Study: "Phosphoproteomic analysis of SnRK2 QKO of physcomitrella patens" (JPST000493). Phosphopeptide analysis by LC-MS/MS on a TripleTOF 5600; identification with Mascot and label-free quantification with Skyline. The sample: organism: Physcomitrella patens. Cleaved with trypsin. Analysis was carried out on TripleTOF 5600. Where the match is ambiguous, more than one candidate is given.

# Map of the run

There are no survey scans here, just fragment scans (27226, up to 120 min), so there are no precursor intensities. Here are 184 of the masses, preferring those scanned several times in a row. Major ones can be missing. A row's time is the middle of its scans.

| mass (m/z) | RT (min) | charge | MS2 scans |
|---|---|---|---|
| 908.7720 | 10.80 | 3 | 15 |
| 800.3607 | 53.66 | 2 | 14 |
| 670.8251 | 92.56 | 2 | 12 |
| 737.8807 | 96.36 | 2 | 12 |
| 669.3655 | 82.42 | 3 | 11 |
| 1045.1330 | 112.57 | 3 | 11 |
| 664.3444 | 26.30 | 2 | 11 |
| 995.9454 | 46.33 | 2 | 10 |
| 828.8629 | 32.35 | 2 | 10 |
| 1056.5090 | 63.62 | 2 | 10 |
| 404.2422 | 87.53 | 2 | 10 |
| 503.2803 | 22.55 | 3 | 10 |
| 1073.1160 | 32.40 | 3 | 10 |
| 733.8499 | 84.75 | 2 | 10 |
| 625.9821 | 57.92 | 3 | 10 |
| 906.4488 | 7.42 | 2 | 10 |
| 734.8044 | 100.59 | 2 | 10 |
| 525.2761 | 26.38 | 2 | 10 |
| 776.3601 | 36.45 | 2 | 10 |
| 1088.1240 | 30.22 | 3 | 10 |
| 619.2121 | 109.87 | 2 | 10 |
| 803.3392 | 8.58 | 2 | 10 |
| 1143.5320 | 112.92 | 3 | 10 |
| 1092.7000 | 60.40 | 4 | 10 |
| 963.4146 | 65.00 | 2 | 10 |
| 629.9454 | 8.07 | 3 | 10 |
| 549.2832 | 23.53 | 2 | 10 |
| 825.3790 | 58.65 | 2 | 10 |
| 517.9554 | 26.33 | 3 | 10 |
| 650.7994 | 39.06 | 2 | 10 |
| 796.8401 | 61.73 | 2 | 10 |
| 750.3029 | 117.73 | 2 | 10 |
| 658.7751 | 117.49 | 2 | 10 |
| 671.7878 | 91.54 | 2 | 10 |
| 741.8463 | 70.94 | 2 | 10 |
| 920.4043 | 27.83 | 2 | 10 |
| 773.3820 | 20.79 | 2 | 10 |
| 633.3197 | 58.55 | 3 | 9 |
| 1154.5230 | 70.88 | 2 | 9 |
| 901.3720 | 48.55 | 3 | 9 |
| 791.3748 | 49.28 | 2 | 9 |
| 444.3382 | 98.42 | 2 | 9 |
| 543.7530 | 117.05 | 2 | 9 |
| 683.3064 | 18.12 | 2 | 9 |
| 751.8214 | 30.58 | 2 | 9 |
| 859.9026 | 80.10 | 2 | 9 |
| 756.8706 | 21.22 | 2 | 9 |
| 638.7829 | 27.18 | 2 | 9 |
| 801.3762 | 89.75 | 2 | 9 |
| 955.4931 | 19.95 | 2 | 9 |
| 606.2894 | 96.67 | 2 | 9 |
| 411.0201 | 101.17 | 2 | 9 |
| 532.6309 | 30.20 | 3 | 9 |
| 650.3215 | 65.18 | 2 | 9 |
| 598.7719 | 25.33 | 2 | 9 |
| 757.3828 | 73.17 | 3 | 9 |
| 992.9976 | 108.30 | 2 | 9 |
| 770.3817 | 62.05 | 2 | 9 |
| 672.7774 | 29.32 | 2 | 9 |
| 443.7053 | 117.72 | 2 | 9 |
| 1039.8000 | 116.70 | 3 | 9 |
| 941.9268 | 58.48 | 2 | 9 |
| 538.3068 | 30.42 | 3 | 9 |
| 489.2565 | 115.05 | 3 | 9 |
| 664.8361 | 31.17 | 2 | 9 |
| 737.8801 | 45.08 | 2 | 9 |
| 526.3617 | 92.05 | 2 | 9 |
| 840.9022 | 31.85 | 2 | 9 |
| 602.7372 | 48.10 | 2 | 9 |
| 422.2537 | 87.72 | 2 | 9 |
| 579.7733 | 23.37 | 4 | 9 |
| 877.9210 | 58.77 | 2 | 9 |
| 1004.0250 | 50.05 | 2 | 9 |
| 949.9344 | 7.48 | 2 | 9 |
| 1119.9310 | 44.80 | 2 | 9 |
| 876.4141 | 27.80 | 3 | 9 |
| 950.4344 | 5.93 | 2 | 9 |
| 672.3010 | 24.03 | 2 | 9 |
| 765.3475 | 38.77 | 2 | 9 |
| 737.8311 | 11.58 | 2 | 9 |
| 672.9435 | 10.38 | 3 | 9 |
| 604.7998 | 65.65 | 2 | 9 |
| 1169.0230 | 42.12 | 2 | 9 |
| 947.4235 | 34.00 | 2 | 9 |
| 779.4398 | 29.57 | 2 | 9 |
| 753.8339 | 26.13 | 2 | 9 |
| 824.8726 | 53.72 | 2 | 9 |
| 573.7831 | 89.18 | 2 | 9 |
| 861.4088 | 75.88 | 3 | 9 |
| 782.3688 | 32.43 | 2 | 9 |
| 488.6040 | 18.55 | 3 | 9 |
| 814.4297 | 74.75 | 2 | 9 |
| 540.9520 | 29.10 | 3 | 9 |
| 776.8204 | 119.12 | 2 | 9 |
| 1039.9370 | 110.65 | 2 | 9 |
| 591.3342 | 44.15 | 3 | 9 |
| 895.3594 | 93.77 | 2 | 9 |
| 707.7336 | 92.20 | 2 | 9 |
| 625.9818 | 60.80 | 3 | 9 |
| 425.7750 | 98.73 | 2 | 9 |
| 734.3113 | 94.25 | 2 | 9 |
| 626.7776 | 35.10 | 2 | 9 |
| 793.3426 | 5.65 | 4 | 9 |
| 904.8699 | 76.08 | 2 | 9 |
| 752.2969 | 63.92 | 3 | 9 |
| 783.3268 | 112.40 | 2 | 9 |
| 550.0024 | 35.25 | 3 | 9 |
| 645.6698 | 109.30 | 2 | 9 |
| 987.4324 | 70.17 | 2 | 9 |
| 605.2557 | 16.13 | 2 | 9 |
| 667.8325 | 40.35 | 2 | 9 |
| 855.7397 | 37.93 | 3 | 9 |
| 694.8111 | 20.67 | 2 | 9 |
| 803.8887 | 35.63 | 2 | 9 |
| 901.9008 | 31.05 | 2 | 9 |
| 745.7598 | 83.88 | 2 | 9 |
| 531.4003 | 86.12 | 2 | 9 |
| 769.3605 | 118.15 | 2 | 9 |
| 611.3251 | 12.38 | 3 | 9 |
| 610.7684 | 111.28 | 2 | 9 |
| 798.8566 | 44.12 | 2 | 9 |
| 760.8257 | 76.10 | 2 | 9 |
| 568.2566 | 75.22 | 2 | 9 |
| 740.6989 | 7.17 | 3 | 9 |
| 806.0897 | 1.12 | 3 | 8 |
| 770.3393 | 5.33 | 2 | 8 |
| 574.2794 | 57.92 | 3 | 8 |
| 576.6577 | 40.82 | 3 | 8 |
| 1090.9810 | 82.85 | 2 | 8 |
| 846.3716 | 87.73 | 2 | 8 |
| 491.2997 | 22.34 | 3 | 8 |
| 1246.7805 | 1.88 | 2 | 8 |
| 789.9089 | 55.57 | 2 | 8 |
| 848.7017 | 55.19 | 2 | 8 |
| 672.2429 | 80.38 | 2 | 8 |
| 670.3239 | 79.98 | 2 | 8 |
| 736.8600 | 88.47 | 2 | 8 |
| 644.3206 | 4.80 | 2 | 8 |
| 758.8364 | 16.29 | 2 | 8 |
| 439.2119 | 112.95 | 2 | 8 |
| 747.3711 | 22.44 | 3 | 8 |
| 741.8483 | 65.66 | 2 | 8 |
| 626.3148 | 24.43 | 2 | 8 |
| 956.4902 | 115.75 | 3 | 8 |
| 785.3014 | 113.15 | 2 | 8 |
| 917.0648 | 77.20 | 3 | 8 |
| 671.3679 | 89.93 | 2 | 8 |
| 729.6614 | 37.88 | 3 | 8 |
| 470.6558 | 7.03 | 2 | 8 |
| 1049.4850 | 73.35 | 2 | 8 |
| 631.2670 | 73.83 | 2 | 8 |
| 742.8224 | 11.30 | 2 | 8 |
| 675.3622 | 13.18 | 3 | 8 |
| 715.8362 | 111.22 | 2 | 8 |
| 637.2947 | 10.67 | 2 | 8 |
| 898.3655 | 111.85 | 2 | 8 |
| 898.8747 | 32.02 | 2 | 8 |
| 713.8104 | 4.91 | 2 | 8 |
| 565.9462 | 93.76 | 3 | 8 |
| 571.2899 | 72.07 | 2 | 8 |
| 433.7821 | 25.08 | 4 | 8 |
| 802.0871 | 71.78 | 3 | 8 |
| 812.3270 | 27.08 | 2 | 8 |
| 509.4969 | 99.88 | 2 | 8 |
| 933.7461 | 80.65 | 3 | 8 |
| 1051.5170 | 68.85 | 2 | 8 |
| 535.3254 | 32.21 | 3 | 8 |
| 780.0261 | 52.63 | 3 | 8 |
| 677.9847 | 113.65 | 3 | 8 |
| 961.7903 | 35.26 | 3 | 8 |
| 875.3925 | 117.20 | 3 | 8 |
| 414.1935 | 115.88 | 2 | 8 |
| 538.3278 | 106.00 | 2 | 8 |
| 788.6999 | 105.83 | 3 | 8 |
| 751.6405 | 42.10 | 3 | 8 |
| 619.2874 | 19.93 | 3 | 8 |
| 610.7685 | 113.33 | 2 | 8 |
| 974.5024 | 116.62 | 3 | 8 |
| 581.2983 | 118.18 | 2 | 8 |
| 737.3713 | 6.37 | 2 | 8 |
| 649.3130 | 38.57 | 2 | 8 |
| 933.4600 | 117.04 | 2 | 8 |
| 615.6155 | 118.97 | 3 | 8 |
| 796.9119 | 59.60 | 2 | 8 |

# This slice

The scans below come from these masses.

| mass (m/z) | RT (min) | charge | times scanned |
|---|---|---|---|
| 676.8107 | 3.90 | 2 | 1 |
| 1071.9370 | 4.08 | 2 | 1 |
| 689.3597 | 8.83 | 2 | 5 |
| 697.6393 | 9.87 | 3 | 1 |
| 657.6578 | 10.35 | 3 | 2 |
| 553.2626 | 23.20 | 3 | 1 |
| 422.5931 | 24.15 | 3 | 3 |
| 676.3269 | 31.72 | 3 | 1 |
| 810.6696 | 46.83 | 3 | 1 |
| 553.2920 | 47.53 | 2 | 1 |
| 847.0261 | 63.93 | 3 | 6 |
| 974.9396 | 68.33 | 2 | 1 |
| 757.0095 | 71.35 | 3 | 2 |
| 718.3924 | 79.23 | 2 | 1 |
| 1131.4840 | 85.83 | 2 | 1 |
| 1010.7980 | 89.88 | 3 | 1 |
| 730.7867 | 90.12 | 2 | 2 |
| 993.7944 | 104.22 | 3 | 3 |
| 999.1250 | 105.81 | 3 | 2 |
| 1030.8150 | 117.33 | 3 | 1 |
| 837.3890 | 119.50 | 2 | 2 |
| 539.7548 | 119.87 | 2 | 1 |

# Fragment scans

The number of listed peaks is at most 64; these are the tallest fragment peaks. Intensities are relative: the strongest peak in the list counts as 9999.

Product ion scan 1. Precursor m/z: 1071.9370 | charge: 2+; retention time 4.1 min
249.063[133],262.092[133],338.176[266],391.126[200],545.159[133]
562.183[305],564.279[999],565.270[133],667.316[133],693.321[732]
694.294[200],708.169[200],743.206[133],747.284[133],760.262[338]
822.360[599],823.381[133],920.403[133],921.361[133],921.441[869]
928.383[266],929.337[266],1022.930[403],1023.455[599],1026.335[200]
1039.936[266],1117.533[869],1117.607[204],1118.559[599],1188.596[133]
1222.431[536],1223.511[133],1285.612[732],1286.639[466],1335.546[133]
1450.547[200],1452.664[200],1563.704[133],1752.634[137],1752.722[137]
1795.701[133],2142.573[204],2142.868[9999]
Sequence: M(+15.99)NEGNES(+79.97)PAPVVEEPEYR - secure
Peak annotations: 338.176 = y2; 391.126 = b3; 545.159 = b5-NH3; 562.183 = b5; 564.279 = y4; 693.321 = y5; 760.262 = b7-H3PO4; 822.360 = y6; 921.441 = y7; 1022.930 = precursor-H3PO4²⁺; 1026.335 = b9; 1039.936 = precursor-CH4SO²⁺; 1117.533 = y9; 1188.596 = y10; 1222.431 = b11; 1450.547 = b13; 1452.664 = y12; 1563.704 = y13-H2O; 1752.722 = y15; 2142.868 = precursor

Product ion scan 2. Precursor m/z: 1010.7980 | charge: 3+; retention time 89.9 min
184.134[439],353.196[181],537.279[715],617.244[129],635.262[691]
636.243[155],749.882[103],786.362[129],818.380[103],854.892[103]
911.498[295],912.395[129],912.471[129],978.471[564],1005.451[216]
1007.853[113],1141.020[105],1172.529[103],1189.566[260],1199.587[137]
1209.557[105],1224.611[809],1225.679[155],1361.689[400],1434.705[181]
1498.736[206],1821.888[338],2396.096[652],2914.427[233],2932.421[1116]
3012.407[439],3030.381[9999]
Sequence: RGEGLVAVEPTDHHHADGTTTVDPSHS(+79.97)K - favoured; or RGEGLVAVEPTDHHHADGTTTVDPS(+79.97)HSK - outside chance
These differ only in where the modification sits.
Peak annotations (best match): 353.196 = y3-H3PO4; 537.279 = y5-H3PO4; 617.244 = y5-H2O; 635.262 = y5; 749.882 = b14²⁺; 786.362 = y15-H3PO4²⁺; 854.892 = y16-H3PO4²⁺; 911.498 = b9; 912.395 = y17-H3PO4²⁺; 1189.566 = b23-H2O²⁺; 1224.611 = b12; 1361.689 = b13; 1498.736 = b14; 1821.888 = b17; 2396.096 = b23; 3030.381 = precursor

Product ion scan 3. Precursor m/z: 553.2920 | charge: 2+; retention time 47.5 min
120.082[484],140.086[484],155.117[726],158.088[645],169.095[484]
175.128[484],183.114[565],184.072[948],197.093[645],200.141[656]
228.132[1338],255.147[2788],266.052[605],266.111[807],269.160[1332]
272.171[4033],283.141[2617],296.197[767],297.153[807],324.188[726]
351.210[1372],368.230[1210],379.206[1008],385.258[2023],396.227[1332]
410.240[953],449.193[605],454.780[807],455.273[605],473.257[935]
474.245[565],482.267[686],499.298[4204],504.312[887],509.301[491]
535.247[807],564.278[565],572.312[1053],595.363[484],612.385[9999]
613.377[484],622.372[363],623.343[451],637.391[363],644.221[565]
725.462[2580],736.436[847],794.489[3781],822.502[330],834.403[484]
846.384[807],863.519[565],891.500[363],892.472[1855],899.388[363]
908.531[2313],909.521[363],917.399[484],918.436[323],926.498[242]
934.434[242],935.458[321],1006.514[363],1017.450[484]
Sequence: VNS(+79.97)ILNLPR - uncertain; or VNS(+79.97)LLNLPR - uncertain
The I/L forms fit the peaks equally well.
Peak annotations (best match): 197.093 = b2-NH3; 200.141 = int LN-CO; 228.132 = int LN; 255.147 = y2-NH3; 272.171 = y2; 283.141 = b3-H3PO4; 368.230 = y3-NH3; 385.258 = y3; 396.227 = b4-H3PO4; 482.267 = y4-NH3; 499.298 = y4; 504.312 = precursor-H3PO4²⁺; 509.301 = b5-H3PO4; 595.363 = y5-NH3; 612.385 = y5; 623.343 = b6-H3PO4; 725.462 = y6; 736.436 = b7-H3PO4; 794.489 = y7-H3PO4; 834.403 = b7; 892.472 = y7; 908.531 = y8-H3PO4; 1006.514 = y8

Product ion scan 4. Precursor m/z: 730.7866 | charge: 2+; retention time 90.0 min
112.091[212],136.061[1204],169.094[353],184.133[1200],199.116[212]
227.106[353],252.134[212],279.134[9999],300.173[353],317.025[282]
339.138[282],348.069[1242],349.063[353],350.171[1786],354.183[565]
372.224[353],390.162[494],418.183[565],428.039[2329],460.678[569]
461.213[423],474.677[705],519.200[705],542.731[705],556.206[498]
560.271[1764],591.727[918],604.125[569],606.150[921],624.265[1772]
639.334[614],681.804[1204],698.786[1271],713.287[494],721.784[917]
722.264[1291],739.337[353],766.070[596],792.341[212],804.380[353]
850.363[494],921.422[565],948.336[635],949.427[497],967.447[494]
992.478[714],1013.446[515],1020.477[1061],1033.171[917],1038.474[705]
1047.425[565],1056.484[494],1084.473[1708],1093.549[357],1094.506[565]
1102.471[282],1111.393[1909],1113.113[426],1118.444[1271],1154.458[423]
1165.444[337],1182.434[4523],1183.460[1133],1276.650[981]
Sequence: NM(+15.99)RHS(+79.97)PEYAPY - secure
Peak annotations: 279.134 = y2; 350.171 = y3; 418.183 = b3; 474.677 = b7²⁺; 542.731 = b9-H3PO4²⁺; 556.206 = b8²⁺; 591.727 = b9²⁺; 624.265 = b5-H3PO4; 681.804 = precursor-H3PO4²⁺; 698.786 = precursor-CH4SO²⁺; 721.784 = precursor-H2O²⁺; 722.264 = precursor-NH3²⁺; 739.337 = y6; 850.363 = b7-H3PO4; 948.336 = b7; 1084.473 = b9-H3PO4; 1111.393 = b8; 1118.444 = b9-CH4SO; 1182.434 = b9

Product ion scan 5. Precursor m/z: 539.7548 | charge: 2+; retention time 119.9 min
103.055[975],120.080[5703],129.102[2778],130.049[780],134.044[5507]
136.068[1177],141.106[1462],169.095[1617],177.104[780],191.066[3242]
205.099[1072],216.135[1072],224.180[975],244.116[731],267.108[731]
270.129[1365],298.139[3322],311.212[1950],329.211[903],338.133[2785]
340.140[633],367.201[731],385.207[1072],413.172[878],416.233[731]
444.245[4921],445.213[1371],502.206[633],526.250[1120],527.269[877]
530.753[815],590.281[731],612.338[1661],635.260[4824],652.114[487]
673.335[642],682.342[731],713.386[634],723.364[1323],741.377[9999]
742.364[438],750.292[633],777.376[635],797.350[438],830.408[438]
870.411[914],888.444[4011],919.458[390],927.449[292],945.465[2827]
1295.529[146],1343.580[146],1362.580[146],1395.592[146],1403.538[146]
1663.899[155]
Sequence: KGDYIPVDGD - probable
Peak annotations: 134.044 = y1; 169.095 = b2-NH3; 191.066 = y2; 530.753 = precursor-H2O²⁺; 888.444 = b8; 927.449 = b9-H2O; 945.465 = b9

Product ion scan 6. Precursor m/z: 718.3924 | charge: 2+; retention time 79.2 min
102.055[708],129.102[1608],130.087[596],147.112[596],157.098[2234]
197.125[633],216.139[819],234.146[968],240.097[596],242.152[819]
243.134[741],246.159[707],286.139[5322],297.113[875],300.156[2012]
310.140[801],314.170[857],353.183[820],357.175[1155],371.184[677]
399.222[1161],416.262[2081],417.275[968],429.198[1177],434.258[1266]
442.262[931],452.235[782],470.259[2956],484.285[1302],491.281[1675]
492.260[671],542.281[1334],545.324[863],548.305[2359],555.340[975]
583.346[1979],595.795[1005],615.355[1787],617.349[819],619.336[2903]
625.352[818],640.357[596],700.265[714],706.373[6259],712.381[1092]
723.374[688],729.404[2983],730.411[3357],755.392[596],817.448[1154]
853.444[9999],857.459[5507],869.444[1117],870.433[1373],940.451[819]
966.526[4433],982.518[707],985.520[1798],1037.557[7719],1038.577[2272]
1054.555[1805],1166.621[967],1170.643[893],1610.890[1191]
Sequence: GVEIALFSAGGSISK - secure
Peak annotations: 102.055 = imm(E); 129.102 = a2; 130.087 = y1-NH3; 147.112 = y1; 157.098 = b2; 234.146 = y2; 243.134 = int EI; 286.139 = b3; 314.170 = int EIA; 399.222 = b4; 434.258 = y4; 442.262 = a5; 470.259 = b5; 491.281 = y5; 548.305 = y6; 583.346 = b6; 619.336 = y7; 640.357 = y13²⁺; 706.373 = y8; 730.411 = b7; 817.448 = b8; 853.444 = y9; 966.526 = y10; 1037.557 = y11

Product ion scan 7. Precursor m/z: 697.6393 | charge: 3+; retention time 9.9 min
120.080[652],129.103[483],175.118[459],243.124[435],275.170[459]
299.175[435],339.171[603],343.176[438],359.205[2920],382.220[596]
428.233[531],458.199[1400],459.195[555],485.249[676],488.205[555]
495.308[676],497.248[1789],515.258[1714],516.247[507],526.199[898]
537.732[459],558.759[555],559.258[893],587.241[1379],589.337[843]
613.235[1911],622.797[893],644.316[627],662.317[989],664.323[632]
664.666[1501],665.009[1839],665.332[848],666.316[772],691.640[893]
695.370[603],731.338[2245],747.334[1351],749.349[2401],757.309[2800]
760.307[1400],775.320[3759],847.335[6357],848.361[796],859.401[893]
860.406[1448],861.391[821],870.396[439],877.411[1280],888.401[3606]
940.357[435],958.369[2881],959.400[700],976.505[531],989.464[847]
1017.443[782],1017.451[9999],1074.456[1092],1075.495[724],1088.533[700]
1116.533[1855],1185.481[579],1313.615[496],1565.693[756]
Sequence: GREDESTIEVQSFSS(+79.97)PSR - probable
Peak annotations: 120.080 = imm(F); 175.118 = y1; 343.176 = b3; 359.205 = y3; 428.233 = y4-H3PO4; 458.199 = b4; 488.205 = y8²⁺; 515.258 = y5-H3PO4; 526.199 = y4; 537.732 = y9²⁺; 558.759 = b10²⁺; 587.241 = b5; 613.235 = y5; 622.797 = b11²⁺; 662.317 = y6-H3PO4; 666.316 = b12²⁺; 691.640 = precursor-H2O³⁺; 731.338 = b13-NH3²⁺; 749.349 = y7-H3PO4; 757.309 = b7-H2O; 760.307 = y6; 775.320 = b7; 847.335 = y7; 860.406 = a8; 870.396 = b8-H2O; 877.411 = y8-H3PO4; 888.401 = b8; 958.369 = y8-NH3; 1017.443 = y17²⁺; 1017.451 = b9; 1074.456 = y9; 1116.533 = b10; 1185.481 = y10-H2O; 1313.615 = b12-H2O; 1565.693 = b14

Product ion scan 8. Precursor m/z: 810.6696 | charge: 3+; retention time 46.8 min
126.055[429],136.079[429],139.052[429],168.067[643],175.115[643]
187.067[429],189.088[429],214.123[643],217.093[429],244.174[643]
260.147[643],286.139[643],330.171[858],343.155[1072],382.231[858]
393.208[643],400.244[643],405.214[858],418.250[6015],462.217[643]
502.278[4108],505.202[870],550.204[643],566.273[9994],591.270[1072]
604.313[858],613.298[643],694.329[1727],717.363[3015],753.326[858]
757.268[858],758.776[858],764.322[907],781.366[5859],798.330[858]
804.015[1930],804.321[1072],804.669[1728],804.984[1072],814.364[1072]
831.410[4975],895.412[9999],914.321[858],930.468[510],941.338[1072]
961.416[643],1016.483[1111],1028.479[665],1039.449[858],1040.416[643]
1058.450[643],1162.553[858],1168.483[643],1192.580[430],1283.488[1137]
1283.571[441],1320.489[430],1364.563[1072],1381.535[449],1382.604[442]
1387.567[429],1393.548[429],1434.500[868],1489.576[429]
Sequence: none found

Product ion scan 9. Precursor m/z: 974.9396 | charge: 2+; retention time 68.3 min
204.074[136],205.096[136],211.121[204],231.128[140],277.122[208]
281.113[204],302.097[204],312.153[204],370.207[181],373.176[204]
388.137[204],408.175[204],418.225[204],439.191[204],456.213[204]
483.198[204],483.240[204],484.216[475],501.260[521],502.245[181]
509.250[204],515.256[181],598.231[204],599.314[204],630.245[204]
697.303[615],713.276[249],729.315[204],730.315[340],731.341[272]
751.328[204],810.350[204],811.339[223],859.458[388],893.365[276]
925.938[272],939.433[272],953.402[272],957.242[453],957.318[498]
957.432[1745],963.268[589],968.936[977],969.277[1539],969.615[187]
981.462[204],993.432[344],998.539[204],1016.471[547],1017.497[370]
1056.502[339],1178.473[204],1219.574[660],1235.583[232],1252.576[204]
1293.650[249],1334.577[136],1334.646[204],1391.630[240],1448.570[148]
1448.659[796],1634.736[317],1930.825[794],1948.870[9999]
Sequence: SLNGEGGDYVFLGATGS(+79.97)PK - probable; or SLNGEGGDYVFLGAT(+79.97)GSPK - outside chance
These differ only in where the modification sits.
Peak annotations (best match): 370.207 = y4-H3PO4; 599.314 = y7-H3PO4; 697.303 = y7; 713.276 = b8-NH3; 730.315 = b8; 859.458 = y9-H3PO4; 893.365 = b9; 925.938 = precursor-H3PO4²⁺; 939.433 = y9-H2O; 957.432 = y9; 1056.502 = y10; 1219.574 = y11; 1235.583 = b12-NH3; 1252.576 = b12; 1293.650 = y13-H3PO4; 1334.577 = y12; 1391.630 = y13; 1448.659 = y14; 1634.736 = y16; 1948.870 = precursor

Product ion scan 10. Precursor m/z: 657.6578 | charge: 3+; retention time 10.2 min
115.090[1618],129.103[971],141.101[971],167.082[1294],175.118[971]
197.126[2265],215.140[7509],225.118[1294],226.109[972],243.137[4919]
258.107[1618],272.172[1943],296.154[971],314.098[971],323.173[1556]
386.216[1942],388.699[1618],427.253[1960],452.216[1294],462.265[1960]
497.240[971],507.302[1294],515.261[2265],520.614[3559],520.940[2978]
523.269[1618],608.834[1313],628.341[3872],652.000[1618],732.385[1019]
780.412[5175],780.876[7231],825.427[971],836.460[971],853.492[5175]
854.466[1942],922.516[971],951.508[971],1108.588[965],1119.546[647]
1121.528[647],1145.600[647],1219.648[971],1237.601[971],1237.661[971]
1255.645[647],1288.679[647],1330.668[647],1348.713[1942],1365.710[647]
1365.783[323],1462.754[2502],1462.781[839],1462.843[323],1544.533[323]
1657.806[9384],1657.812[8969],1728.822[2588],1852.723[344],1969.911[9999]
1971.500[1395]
Sequence: ELAPPQESVS(+79.97)PKLENPR - probable; or ELAPPQES(+79.97)VSPKLENPR - outside chance
These differ only in where the modification sits.
Peak annotations (best match): 175.118 = y1; 215.140 = a2; 243.137 = b2; 272.172 = y2; 323.173 = int PPQ; 386.216 = y3; 427.253 = y7²⁺; 452.216 = int PPQE; 497.240 = y4-H2O; 515.261 = y4; 628.341 = y5; 780.412 = y14-H3PO4²⁺; 780.876 = y13²⁺; 836.460 = y7-NH3; 853.492 = y7; 922.516 = y8-H3PO4; 1119.546 = y9; 1237.661 = y11-H3PO4; 1365.710 = y12-H3PO4; 1462.754 = y13-H3PO4; 1657.806 = y14; 1728.822 = y15

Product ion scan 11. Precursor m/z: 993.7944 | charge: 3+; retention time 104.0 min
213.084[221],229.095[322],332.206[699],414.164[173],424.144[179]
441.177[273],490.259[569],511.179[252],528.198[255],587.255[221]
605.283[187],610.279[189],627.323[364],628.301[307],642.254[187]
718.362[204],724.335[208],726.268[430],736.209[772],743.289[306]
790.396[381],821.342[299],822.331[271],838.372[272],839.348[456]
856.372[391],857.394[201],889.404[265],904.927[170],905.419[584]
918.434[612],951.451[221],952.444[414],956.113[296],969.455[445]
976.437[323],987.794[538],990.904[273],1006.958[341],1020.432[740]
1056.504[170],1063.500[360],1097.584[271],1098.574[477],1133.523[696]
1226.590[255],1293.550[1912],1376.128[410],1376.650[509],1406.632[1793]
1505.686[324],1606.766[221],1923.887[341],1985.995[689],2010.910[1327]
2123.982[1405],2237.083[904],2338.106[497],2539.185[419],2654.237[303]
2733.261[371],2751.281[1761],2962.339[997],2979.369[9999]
Sequence: GGNPDSNTLISDTTTVIC(+57.02)LDDYHSLDR - secure
Peak annotations: 229.095 = b3; 414.164 = int NPDS; 424.144 = b5-NH3; 441.177 = b5; 490.259 = y4; 511.179 = b6-NH3; 528.198 = b6; 627.323 = y5; 642.254 = b7; 726.268 = b8-NH3; 743.289 = b8; 790.396 = y6; 838.372 = b9-H2O; 839.348 = b9-NH3; 856.372 = b9; 904.927 = y15²⁺; 905.419 = y7; 951.451 = b10-H2O; 952.444 = b10-NH3; 969.455 = b10; 987.794 = precursor-H2O³⁺; 1020.432 = y8; 1056.504 = b11; 1133.523 = y9; 1226.590 = y21²⁺; 1293.550 = y10; 1376.128 = y24²⁺; 1406.632 = y11; 1505.686 = y12; 1606.766 = y13; 1923.887 = y16; 2010.910 = y17; 2123.982 = y18; 2237.083 = y19; 2338.106 = y20; 2539.185 = y22; 2654.237 = y23; 2733.261 = y24-H2O; 2751.281 = y24; 2979.369 = precursor

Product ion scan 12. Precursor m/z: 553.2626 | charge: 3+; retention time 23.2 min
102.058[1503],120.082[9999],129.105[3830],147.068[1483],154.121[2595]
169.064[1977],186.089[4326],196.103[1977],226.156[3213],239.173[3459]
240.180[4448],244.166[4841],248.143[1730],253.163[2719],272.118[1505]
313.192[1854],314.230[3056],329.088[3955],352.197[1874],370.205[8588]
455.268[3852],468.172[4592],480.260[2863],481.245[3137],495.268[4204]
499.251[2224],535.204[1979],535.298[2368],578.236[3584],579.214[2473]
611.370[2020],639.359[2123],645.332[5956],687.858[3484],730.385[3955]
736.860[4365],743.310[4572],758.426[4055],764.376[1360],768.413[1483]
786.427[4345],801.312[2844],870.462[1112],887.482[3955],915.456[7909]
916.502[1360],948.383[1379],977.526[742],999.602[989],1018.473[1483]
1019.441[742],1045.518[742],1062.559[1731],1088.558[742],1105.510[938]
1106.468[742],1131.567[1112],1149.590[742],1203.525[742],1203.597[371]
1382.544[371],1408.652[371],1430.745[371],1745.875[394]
Sequence: GQIRPSFEFQGS(+79.97)PK - secure
Peak annotations: 120.082 = imm(F); 186.089 = b2; 226.156 = y2-H2O; 244.166 = y2; 313.192 = y3-H3PO4; 370.205 = y4-H3PO4; 455.268 = b4; 535.298 = b5-NH3; 578.236 = y5-H2O; 579.214 = y5-NH3; 639.359 = b6; 645.332 = y6-H3PO4; 687.858 = y12-H3PO4²⁺; 736.860 = y12²⁺; 743.310 = y6; 768.413 = b7-H2O; 786.427 = b7; 915.456 = b8; 1019.441 = y8; 1045.518 = b9-NH3; 1105.510 = y10-H3PO4; 1106.468 = y9; 1203.525 = y10

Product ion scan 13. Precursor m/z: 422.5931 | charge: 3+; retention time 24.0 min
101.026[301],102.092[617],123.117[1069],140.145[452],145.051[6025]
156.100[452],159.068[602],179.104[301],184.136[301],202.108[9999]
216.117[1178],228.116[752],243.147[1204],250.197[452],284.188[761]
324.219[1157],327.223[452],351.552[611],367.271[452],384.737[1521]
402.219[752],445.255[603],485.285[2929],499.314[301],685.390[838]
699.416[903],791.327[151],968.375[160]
Sequence: none found

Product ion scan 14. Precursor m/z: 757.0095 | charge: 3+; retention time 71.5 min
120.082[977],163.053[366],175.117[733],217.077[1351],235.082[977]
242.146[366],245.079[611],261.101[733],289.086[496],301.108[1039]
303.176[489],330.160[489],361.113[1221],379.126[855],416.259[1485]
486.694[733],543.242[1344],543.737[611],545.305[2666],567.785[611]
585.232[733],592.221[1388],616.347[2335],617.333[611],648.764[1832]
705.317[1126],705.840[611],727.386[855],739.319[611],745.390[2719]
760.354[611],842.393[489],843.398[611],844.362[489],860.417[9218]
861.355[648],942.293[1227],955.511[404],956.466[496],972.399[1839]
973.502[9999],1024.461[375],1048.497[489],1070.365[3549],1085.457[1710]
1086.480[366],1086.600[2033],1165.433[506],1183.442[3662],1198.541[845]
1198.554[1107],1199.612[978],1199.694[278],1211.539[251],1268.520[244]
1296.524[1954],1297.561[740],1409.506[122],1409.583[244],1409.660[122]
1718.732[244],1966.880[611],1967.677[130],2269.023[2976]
Sequence: SFSS(+79.97)HGSGDQLIIDEAELQR - outside chance; or SFS(+79.97)SHGSGDQLIIDEAELQR - outside chance; or S(+79.97)FSSHGSGDQLIIDEAELQR - outside chance; or SFSSHGS(+79.97)GDQLIIDEAELQR - outside chance
These differ only in where the modification sits.
Peak annotations (best match): 120.082 = imm(F); 175.117 = y1; 245.079 = int DE; 303.176 = y2; 416.259 = y3; 486.694 = b10-H3PO4²⁺; 543.242 = b11-H3PO4²⁺; 545.305 = y4; 585.232 = b6-H3PO4; 592.221 = b11²⁺; 616.347 = y5; 648.764 = b12²⁺; 705.317 = b13²⁺; 727.386 = y6-H2O; 745.390 = y6; 842.393 = y7-H2O; 843.398 = y7-NH3; 860.417 = y7; 942.293 = b9; 956.466 = y8-NH3; 972.399 = b10-H3PO4; 973.502 = y8; 1070.365 = b10; 1085.457 = b11-H3PO4; 1086.600 = y9; 1165.433 = b11-H2O; 1183.442 = b11; 1198.554 = b12-H3PO4; 1296.524 = b12; 1409.583 = b13; 1966.880 = b18; 2269.023 = precursor

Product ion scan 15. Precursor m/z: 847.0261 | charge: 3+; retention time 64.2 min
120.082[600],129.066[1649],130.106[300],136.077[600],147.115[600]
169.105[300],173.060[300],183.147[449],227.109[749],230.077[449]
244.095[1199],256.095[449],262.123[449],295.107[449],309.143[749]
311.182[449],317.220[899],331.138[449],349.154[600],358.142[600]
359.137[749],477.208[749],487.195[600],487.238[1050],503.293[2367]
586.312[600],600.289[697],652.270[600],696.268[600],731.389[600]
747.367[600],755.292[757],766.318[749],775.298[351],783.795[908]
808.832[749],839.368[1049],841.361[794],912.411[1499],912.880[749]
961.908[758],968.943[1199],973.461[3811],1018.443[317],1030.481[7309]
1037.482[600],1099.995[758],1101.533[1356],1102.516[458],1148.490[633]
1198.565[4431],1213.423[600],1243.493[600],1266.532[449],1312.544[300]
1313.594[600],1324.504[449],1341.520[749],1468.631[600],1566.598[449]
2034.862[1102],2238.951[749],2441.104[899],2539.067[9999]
Sequence: GADGGFIM(+15.99)SAS(+79.97)HNPAGPEEDWGIK - favoured; or GADGGFIM(+15.99)S(+79.97)ASHNPAGPEEDWGIK - outside chance
These differ only in where the modification sits.
Peak annotations (best match): 120.082 = imm(F); 129.066 = b2; 147.115 = y1; 230.077 = int DGG; 244.095 = b3; 317.220 = y3; 358.142 = b5; 359.137 = int DWG; 487.195 = b6-H2O; 487.238 = y8²⁺; 503.293 = y4; 600.289 = b7-H2O; 747.367 = y6; 755.292 = b15²⁺; 775.298 = b16-NH3²⁺; 783.795 = b16²⁺; 808.832 = y14²⁺; 841.361 = precursor-NH3³⁺; 912.411 = y17-H3PO4²⁺; 968.943 = y18-H3PO4²⁺; 973.461 = y8; 1030.481 = y9; 1101.533 = y10; 1148.490 = y21²⁺; 1198.565 = y11; 1243.493 = b13-H3PO4; 1341.520 = b13; 1468.631 = b16-H3PO4; 1566.598 = b16; 2034.862 = y18; 2238.951 = y20; 2539.067 = precursor

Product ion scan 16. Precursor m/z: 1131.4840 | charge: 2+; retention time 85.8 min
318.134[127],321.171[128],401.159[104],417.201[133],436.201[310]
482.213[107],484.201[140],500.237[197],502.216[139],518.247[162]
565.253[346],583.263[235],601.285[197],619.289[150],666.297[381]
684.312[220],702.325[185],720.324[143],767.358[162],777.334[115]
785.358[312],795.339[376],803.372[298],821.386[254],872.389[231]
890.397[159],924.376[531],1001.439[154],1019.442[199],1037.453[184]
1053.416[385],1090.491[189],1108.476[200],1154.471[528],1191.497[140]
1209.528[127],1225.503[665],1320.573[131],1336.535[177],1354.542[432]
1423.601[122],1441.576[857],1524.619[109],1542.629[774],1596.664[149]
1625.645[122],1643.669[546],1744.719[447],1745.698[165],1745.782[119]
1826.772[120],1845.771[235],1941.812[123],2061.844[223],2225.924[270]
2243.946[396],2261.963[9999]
Sequence: TVSETTTTSEATEEETEDSSK - secure
Peak annotations: 321.171 = y3; 417.201 = b4; 436.201 = y4; 500.237 = b5-H2O; 518.247 = b5; 565.253 = y5; 601.285 = b6-H2O; 619.289 = b6; 666.297 = y6; 702.325 = b7-H2O; 777.334 = y7-H2O; 795.339 = y7; 803.372 = b8-H2O; 821.386 = b8; 890.397 = b9-H2O; 924.376 = y8; 1019.442 = b10-H2O; 1037.453 = b10; 1053.416 = y9; 1090.491 = b11-H2O; 1154.471 = y10; 1209.528 = b12; 1225.503 = y11; 1320.573 = b13-H2O; 1336.535 = y12-H2O; 1354.542 = y12; 1441.576 = y13; 1524.619 = y14-H2O; 1542.629 = y14; 1596.664 = b15; 1625.645 = y15-H2O; 1643.669 = y15; 1744.719 = y16; 1826.772 = b17; 1845.771 = y17; 1941.812 = b18; 2061.844 = y19; 2261.963 = precursor

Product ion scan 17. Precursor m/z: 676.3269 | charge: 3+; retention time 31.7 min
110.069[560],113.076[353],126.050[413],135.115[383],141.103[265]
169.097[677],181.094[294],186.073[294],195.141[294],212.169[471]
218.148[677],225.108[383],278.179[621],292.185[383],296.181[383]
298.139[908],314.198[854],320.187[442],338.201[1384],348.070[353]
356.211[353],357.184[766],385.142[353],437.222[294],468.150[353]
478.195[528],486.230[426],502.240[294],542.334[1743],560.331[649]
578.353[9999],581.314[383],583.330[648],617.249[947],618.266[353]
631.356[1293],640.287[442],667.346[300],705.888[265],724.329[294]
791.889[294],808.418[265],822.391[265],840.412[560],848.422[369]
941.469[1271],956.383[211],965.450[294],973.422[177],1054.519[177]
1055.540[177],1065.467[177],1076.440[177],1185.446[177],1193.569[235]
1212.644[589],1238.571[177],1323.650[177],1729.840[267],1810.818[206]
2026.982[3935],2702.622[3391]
Sequence: PAEFGDPTSAITEQHIDAK - secure
Peak annotations: 110.069 = imm(H); 141.103 = a2; 169.097 = b2; 218.148 = y2; 298.139 = b3; 583.330 = y5; 617.249 = b6; 791.889 = y15²⁺; 840.412 = y7; 941.469 = y8; 965.450 = y18²⁺; 973.422 = b10; 1212.644 = y11; 1729.840 = y16

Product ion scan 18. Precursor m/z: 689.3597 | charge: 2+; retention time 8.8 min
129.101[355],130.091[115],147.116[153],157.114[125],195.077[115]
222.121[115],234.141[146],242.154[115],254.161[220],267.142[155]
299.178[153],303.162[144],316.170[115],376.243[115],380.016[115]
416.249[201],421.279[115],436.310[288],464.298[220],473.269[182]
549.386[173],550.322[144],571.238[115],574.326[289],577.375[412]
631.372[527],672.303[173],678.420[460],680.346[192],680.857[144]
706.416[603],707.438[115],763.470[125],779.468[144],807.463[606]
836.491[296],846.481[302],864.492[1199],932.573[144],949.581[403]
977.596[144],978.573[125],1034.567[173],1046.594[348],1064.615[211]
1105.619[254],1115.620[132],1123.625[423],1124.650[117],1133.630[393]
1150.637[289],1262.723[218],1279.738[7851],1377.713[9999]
Sequence: RPPILETGLSS(+79.97)K - uncertain; or RPPILETGLS(+79.97)SK - uncertain
These differ only in where the modification sits.
Peak annotations (best match): 129.101 = y1-H2O; 254.161 = b2; 303.162 = y3-H3PO4; 416.249 = y4-H3PO4; 421.279 = int PPIL; 464.298 = b4; 473.269 = y5-H3PO4; 549.386 = a5; 550.322 = int PPILE; 571.238 = y5; 574.326 = y6-H3PO4; 577.375 = b5; 672.303 = y6; 680.346 = precursor-H2O²⁺; 680.857 = precursor-NH3²⁺; 706.416 = b6; 807.463 = b7; 836.491 = a8; 846.481 = b8-H2O; 864.492 = b8; 949.581 = a9; 977.596 = b9; 1046.594 = b10-H2O; 1064.615 = b10; 1123.625 = y11-H3PO4; 1133.630 = b11-H3PO4; 1377.713 = precursor

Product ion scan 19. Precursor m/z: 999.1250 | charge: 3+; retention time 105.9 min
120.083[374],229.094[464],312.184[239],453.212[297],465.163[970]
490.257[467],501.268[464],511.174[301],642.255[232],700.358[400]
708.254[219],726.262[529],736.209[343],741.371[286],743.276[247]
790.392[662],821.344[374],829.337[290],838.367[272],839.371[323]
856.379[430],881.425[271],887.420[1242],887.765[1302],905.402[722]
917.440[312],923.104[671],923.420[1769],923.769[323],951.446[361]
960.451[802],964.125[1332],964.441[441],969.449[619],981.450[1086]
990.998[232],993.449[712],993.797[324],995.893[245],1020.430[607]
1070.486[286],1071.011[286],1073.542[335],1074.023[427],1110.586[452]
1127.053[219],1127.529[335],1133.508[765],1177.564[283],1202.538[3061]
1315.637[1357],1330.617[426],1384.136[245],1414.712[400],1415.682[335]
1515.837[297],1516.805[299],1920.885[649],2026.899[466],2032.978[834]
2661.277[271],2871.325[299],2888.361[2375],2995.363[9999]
Sequence: unidentified

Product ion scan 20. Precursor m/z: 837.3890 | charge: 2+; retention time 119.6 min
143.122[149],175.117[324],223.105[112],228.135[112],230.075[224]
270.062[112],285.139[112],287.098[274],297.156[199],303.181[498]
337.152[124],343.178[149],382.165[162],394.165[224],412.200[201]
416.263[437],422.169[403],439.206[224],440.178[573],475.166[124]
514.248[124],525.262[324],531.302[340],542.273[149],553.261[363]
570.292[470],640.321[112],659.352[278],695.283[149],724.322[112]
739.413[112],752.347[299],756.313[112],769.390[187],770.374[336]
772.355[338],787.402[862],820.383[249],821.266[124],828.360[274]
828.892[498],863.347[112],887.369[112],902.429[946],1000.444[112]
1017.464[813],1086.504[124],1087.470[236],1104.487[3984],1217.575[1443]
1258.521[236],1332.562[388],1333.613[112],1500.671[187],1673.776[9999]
Sequence: GLGNDISDDQQDIQR - secure
Peak annotations: 175.117 = y1; 228.135 = b3; 287.098 = int GND; 303.181 = y2; 416.263 = y3; 440.178 = b5-NH3; 553.261 = b6-NH3; 570.292 = b6; 659.352 = y5; 752.347 = y13²⁺; 769.390 = y6-H2O; 770.374 = y6-NH3; 772.355 = b8; 787.402 = y6; 828.892 = precursor-NH3²⁺; 887.369 = b9; 902.429 = y7; 1000.444 = y8-NH3; 1017.464 = y8; 1087.470 = y9-NH3; 1104.487 = y9; 1217.575 = y10; 1258.521 = b12; 1673.776 = precursor

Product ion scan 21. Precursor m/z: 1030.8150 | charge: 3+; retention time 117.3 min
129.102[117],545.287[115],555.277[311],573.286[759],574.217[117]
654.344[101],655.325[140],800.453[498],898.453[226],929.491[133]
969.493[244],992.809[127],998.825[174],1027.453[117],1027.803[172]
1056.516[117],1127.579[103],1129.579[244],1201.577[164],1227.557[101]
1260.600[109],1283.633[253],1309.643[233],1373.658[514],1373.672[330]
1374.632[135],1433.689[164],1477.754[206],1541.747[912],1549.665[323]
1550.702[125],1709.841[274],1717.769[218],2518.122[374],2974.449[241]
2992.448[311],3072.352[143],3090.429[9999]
Sequence: KEESVPEVASASS(+79.97)PAPAPM(+15.99)AEEPKAEEVK - favoured; or KEESVPEVASAS(+79.97)SPAPAPM(+15.99)AEEPKAEEVK - outside chance
These differ only in where the modification sits.
Peak annotations (best match): 129.102 = y1-H2O; 555.277 = b5-H2O; 573.286 = b5; 574.217 = int PM(+15.99)AEE; 654.344 = int PKAEEV; 800.453 = y7; 898.453 = b8; 929.491 = y8; 969.493 = b9; 1056.516 = b10; 1129.579 = y10; 1283.633 = b13-H3PO4; 1373.658 = y12; 1477.754 = y14-CH4SO; 1541.747 = y14; 1549.665 = b15; 1709.841 = y16; 1717.769 = b17; 2518.122 = y24; 3090.429 = precursor

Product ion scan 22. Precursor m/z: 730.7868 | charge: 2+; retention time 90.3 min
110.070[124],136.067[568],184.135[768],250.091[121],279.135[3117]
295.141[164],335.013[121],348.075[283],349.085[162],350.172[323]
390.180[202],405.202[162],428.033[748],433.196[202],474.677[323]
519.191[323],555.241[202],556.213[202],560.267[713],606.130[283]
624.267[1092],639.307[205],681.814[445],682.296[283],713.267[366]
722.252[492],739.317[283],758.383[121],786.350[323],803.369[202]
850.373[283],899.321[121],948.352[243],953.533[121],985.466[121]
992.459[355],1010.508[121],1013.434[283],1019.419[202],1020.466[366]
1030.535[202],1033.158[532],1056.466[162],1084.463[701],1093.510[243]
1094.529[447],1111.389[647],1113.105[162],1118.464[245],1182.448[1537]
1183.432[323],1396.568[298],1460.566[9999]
Same precursor as scan 4 and at about the same time. Shared peaks include that scan's b7, b7²⁺, b8, b8²⁺, b9, y2 and y3.
Sequence: NM(+15.99)RHS(+79.97)PEYAPY - probable; or NMRH(+15.99)S(+79.97)PEYAPY - outside chance
These differ only in where the modification sits.
Peak annotations (best match): 110.070 = imm(H); 279.135 = y2; 350.172 = y3; 474.677 = b7²⁺; 555.241 = b4; 556.213 = b8²⁺; 624.267 = b5-H3PO4; 681.814 = precursor-H3PO4²⁺; 722.252 = b5; 739.317 = y6; 850.373 = b7-H3PO4; 948.352 = b7; 1013.434 = b8-H3PO4; 1084.463 = b9-H3PO4; 1111.389 = b8; 1182.448 = b9; 1460.566 = precursor

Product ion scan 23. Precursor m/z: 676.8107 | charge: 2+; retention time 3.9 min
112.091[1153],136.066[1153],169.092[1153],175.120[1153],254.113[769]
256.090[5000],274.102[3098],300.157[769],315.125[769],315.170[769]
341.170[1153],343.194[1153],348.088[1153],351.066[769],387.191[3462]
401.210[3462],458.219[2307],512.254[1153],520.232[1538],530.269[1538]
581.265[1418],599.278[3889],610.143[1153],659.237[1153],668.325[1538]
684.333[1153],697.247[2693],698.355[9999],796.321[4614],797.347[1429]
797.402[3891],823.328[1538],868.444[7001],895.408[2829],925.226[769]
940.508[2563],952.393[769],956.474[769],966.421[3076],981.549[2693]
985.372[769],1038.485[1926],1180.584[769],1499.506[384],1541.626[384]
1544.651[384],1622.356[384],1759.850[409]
Sequence: DSALAVVS(+79.97)EPER - secure
Peak annotations: 175.120 = y1; 256.090 = b3-H2O; 274.102 = b3; 343.194 = int SALA; 387.191 = b4; 401.210 = y3; 458.219 = b5; 512.254 = y4-H2O; 599.278 = y5-H3PO4; 697.247 = y5; 698.355 = y6-H3PO4; 796.321 = y6; 797.402 = y7-H3PO4; 868.444 = y8-H3PO4; 895.408 = y7; 952.393 = b9; 966.421 = y8; 981.549 = y9-H3PO4

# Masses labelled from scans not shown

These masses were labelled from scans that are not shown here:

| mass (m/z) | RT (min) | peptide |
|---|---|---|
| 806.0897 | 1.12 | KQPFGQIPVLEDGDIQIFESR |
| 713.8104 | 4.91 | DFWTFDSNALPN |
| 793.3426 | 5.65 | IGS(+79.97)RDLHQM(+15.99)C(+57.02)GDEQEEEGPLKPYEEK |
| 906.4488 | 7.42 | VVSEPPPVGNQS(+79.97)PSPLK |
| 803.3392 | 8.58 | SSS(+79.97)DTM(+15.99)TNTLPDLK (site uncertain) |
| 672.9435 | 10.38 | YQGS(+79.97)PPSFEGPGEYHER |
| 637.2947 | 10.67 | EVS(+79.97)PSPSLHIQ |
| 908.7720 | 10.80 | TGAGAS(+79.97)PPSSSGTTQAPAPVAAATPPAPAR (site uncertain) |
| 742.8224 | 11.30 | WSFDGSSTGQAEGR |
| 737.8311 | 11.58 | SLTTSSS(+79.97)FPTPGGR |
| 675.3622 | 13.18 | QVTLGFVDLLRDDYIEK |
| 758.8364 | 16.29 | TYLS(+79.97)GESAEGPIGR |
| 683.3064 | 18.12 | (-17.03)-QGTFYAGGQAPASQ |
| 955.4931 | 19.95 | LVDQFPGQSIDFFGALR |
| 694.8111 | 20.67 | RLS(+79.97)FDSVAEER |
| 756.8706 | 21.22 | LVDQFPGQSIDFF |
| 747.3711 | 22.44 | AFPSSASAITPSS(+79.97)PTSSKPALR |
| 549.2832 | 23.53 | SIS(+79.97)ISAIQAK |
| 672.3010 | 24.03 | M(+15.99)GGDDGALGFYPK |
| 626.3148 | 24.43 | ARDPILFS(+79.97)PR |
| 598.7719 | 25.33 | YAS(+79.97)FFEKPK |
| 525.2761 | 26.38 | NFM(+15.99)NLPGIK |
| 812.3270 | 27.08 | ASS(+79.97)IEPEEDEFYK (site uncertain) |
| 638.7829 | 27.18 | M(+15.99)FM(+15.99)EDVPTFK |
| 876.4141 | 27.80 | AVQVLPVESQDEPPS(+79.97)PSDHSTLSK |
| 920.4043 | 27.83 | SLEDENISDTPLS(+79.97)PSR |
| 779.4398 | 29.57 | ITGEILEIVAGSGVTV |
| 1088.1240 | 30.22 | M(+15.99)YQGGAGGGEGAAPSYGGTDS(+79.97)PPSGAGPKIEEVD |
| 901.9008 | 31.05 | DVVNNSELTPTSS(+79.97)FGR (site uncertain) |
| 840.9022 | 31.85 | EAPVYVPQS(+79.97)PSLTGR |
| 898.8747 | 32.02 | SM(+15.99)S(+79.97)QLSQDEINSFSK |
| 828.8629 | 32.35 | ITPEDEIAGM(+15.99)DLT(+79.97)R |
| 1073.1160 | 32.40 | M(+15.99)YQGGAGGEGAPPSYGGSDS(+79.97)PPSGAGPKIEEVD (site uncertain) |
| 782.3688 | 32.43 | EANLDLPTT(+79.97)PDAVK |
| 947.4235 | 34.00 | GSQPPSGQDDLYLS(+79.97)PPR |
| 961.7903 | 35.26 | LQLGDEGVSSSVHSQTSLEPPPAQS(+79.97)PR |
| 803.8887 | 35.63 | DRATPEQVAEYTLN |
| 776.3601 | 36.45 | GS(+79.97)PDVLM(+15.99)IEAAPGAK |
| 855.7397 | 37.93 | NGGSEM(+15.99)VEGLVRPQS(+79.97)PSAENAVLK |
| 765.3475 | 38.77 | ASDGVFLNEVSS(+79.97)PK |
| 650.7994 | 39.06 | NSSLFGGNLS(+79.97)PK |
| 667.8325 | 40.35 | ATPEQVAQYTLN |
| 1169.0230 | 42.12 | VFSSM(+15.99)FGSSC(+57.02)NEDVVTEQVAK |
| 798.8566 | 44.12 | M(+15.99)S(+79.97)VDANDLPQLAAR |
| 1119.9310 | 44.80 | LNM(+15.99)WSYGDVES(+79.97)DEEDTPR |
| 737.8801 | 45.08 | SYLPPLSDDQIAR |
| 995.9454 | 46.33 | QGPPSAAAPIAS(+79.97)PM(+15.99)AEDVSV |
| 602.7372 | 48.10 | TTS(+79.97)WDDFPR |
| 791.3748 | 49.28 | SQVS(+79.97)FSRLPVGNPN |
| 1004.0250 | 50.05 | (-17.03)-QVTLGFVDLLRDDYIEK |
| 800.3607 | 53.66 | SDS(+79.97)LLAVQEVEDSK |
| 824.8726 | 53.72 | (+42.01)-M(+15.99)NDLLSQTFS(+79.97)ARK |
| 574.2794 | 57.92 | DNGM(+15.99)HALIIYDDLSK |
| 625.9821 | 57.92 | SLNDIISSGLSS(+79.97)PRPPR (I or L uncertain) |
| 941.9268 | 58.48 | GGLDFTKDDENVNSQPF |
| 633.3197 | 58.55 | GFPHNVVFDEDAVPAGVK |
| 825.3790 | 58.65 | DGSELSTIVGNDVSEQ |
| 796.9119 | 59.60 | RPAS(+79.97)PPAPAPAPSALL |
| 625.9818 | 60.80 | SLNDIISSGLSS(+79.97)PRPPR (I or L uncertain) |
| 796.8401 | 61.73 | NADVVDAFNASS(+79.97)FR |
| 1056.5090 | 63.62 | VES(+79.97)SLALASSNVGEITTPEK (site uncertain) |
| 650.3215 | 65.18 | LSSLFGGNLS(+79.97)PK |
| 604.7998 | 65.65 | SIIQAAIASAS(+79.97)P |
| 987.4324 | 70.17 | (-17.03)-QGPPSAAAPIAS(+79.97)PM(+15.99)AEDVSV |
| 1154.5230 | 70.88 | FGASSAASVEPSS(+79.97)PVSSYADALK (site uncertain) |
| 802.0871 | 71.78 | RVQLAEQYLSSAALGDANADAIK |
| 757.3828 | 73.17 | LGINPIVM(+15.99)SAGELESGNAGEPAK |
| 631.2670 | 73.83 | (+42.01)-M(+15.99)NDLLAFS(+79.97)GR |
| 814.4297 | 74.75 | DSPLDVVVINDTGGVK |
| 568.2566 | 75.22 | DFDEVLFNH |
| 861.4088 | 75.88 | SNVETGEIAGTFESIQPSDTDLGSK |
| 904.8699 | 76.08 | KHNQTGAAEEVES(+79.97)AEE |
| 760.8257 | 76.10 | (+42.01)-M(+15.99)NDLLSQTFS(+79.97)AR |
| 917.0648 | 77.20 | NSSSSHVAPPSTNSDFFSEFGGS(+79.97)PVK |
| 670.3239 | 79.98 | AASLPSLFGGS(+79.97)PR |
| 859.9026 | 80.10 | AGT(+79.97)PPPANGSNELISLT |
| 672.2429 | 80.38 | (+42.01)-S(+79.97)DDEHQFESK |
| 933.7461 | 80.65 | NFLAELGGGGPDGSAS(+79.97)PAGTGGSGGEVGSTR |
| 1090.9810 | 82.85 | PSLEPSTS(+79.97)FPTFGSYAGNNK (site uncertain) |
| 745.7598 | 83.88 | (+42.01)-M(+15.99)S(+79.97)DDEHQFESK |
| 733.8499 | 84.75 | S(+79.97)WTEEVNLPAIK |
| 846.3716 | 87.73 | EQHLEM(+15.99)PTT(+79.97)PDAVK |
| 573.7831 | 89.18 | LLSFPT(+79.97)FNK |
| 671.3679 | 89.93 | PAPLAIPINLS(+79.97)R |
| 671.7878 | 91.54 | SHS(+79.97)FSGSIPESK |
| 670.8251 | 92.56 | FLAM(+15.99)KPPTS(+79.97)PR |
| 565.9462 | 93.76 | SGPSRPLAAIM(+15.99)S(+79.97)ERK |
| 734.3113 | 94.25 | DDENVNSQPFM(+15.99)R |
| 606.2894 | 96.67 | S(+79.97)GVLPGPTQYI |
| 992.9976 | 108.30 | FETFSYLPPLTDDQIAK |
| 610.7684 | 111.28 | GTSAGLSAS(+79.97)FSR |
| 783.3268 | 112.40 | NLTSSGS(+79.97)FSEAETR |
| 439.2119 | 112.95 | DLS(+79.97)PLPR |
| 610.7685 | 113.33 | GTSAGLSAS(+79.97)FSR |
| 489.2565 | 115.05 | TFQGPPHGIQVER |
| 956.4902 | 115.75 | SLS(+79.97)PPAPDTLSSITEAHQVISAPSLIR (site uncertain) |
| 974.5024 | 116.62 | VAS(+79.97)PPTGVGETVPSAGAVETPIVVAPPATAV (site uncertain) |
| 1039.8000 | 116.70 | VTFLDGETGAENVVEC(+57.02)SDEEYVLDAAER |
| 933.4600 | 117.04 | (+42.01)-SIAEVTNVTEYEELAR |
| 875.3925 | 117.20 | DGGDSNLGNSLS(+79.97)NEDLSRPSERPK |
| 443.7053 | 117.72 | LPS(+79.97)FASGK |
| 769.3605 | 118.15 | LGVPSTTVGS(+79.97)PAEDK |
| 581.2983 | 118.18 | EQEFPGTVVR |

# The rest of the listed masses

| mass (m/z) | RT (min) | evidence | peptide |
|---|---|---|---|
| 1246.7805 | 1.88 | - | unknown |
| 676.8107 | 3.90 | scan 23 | DSALAVVS(+79.97)EPER |
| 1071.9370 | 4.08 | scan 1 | M(+15.99)NEGNES(+79.97)PAPVVEEPEYR |
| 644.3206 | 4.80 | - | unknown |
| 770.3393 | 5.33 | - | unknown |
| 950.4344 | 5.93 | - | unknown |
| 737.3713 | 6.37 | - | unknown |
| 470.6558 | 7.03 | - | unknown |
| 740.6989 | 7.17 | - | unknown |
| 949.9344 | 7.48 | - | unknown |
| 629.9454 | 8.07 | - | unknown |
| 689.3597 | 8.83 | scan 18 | RPPILETGLSS(+79.97)K (site uncertain) |
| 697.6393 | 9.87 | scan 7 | GREDESTIEVQSFSS(+79.97)PSR |
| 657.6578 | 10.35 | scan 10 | ELAPPQESVS(+79.97)PKLENPR (site uncertain) |
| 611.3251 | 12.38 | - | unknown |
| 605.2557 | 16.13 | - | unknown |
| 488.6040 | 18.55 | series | probably an ethoxylated polymer, in a series with steps of C2H4O |
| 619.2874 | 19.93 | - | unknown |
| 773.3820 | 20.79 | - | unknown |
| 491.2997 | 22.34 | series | probably an ethoxylated polymer, in a series with steps of C2H4O |
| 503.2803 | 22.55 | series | probably an ethoxylated polymer, in a series with steps of C2H4O |
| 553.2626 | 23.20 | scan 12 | GQIRPSFEFQGS(+79.97)PK |
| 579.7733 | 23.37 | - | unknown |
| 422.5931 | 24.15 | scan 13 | unknown |
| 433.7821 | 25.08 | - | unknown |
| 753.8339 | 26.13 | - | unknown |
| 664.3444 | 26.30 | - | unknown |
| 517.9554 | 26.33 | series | probably an ethoxylated polymer, in a series with steps of C2H4O |
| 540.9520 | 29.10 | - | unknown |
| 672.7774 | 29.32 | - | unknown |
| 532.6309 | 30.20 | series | probably an ethoxylated polymer, in a series with steps of C2H4O |
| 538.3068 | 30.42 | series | probably an ethoxylated polymer, in a series with steps of C2H4O |
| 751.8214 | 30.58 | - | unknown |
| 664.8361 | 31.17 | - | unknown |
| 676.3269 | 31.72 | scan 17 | PAEFGDPTSAITEQHIDAK |
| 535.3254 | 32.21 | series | probably an ethoxylated polymer, in a series with steps of C2H4O |
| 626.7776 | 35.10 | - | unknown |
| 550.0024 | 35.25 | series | probably an ethoxylated polymer, in a series with steps of C2H4O |
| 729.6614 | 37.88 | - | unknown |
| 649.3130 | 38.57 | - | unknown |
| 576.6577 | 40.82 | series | probably an ethoxylated polymer, in a series with steps of C2H4O |
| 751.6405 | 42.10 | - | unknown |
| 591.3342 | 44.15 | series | probably an ethoxylated polymer, in a series with steps of C2H4O |
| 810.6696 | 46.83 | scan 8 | unknown |
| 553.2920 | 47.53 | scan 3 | VNS(+79.97)ILNLPR (I or L uncertain) |
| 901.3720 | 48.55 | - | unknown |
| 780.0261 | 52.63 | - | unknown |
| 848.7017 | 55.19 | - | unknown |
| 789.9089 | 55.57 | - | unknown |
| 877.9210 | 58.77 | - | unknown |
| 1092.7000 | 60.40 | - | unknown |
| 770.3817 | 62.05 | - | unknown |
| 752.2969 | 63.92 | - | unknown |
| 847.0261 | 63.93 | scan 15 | GADGGFIM(+15.99)SAS(+79.97)HNPAGPEEDWGIK (site uncertain) |
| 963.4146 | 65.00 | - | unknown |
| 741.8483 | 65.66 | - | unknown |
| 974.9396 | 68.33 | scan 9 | SLNGEGGDYVFLGATGS(+79.97)PK (site uncertain) |
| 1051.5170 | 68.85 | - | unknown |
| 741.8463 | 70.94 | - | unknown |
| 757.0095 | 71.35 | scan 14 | SFSS(+79.97)HGSGDQLIIDEAELQR (site uncertain) |
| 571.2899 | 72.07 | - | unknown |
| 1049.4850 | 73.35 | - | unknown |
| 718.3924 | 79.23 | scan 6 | GVEIALFSAGGSISK |
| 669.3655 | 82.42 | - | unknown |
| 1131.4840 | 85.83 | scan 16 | TVSETTTTSEATEEETEDSSK |
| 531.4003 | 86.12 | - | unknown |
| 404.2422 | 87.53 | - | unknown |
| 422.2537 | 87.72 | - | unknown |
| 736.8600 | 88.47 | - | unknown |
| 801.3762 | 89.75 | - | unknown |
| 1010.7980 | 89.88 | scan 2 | RGEGLVAVEPTDHHHADGTTTVDPSHS(+79.97)K (site uncertain) |
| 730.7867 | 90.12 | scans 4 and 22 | NM(+15.99)RHS(+79.97)PEYAPY |
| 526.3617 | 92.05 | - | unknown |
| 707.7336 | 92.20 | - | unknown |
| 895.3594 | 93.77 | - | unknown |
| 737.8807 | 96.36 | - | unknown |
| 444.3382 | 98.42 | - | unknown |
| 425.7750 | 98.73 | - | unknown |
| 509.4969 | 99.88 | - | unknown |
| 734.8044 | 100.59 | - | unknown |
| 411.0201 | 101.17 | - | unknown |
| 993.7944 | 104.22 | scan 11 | GGNPDSNTLISDTTTVIC(+57.02)LDDYHSLDR |
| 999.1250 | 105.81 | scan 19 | unknown |
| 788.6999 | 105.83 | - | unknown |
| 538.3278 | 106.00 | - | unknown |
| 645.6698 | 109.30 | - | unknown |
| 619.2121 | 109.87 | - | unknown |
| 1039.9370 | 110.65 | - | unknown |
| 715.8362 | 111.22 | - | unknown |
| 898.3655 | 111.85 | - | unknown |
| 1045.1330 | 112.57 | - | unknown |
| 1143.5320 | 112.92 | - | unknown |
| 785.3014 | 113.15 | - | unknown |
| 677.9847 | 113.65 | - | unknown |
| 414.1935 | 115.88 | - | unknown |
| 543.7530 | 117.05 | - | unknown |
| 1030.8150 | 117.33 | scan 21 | KEESVPEVASASS(+79.97)PAPAPM(+15.99)AEEPKAEEVK (site uncertain) |
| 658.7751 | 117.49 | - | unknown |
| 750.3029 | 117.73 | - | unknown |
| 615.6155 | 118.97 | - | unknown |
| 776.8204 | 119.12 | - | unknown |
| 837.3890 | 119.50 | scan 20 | GLGNDISDDQQDIQR |
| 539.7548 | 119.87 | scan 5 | KGDYIPVDGD |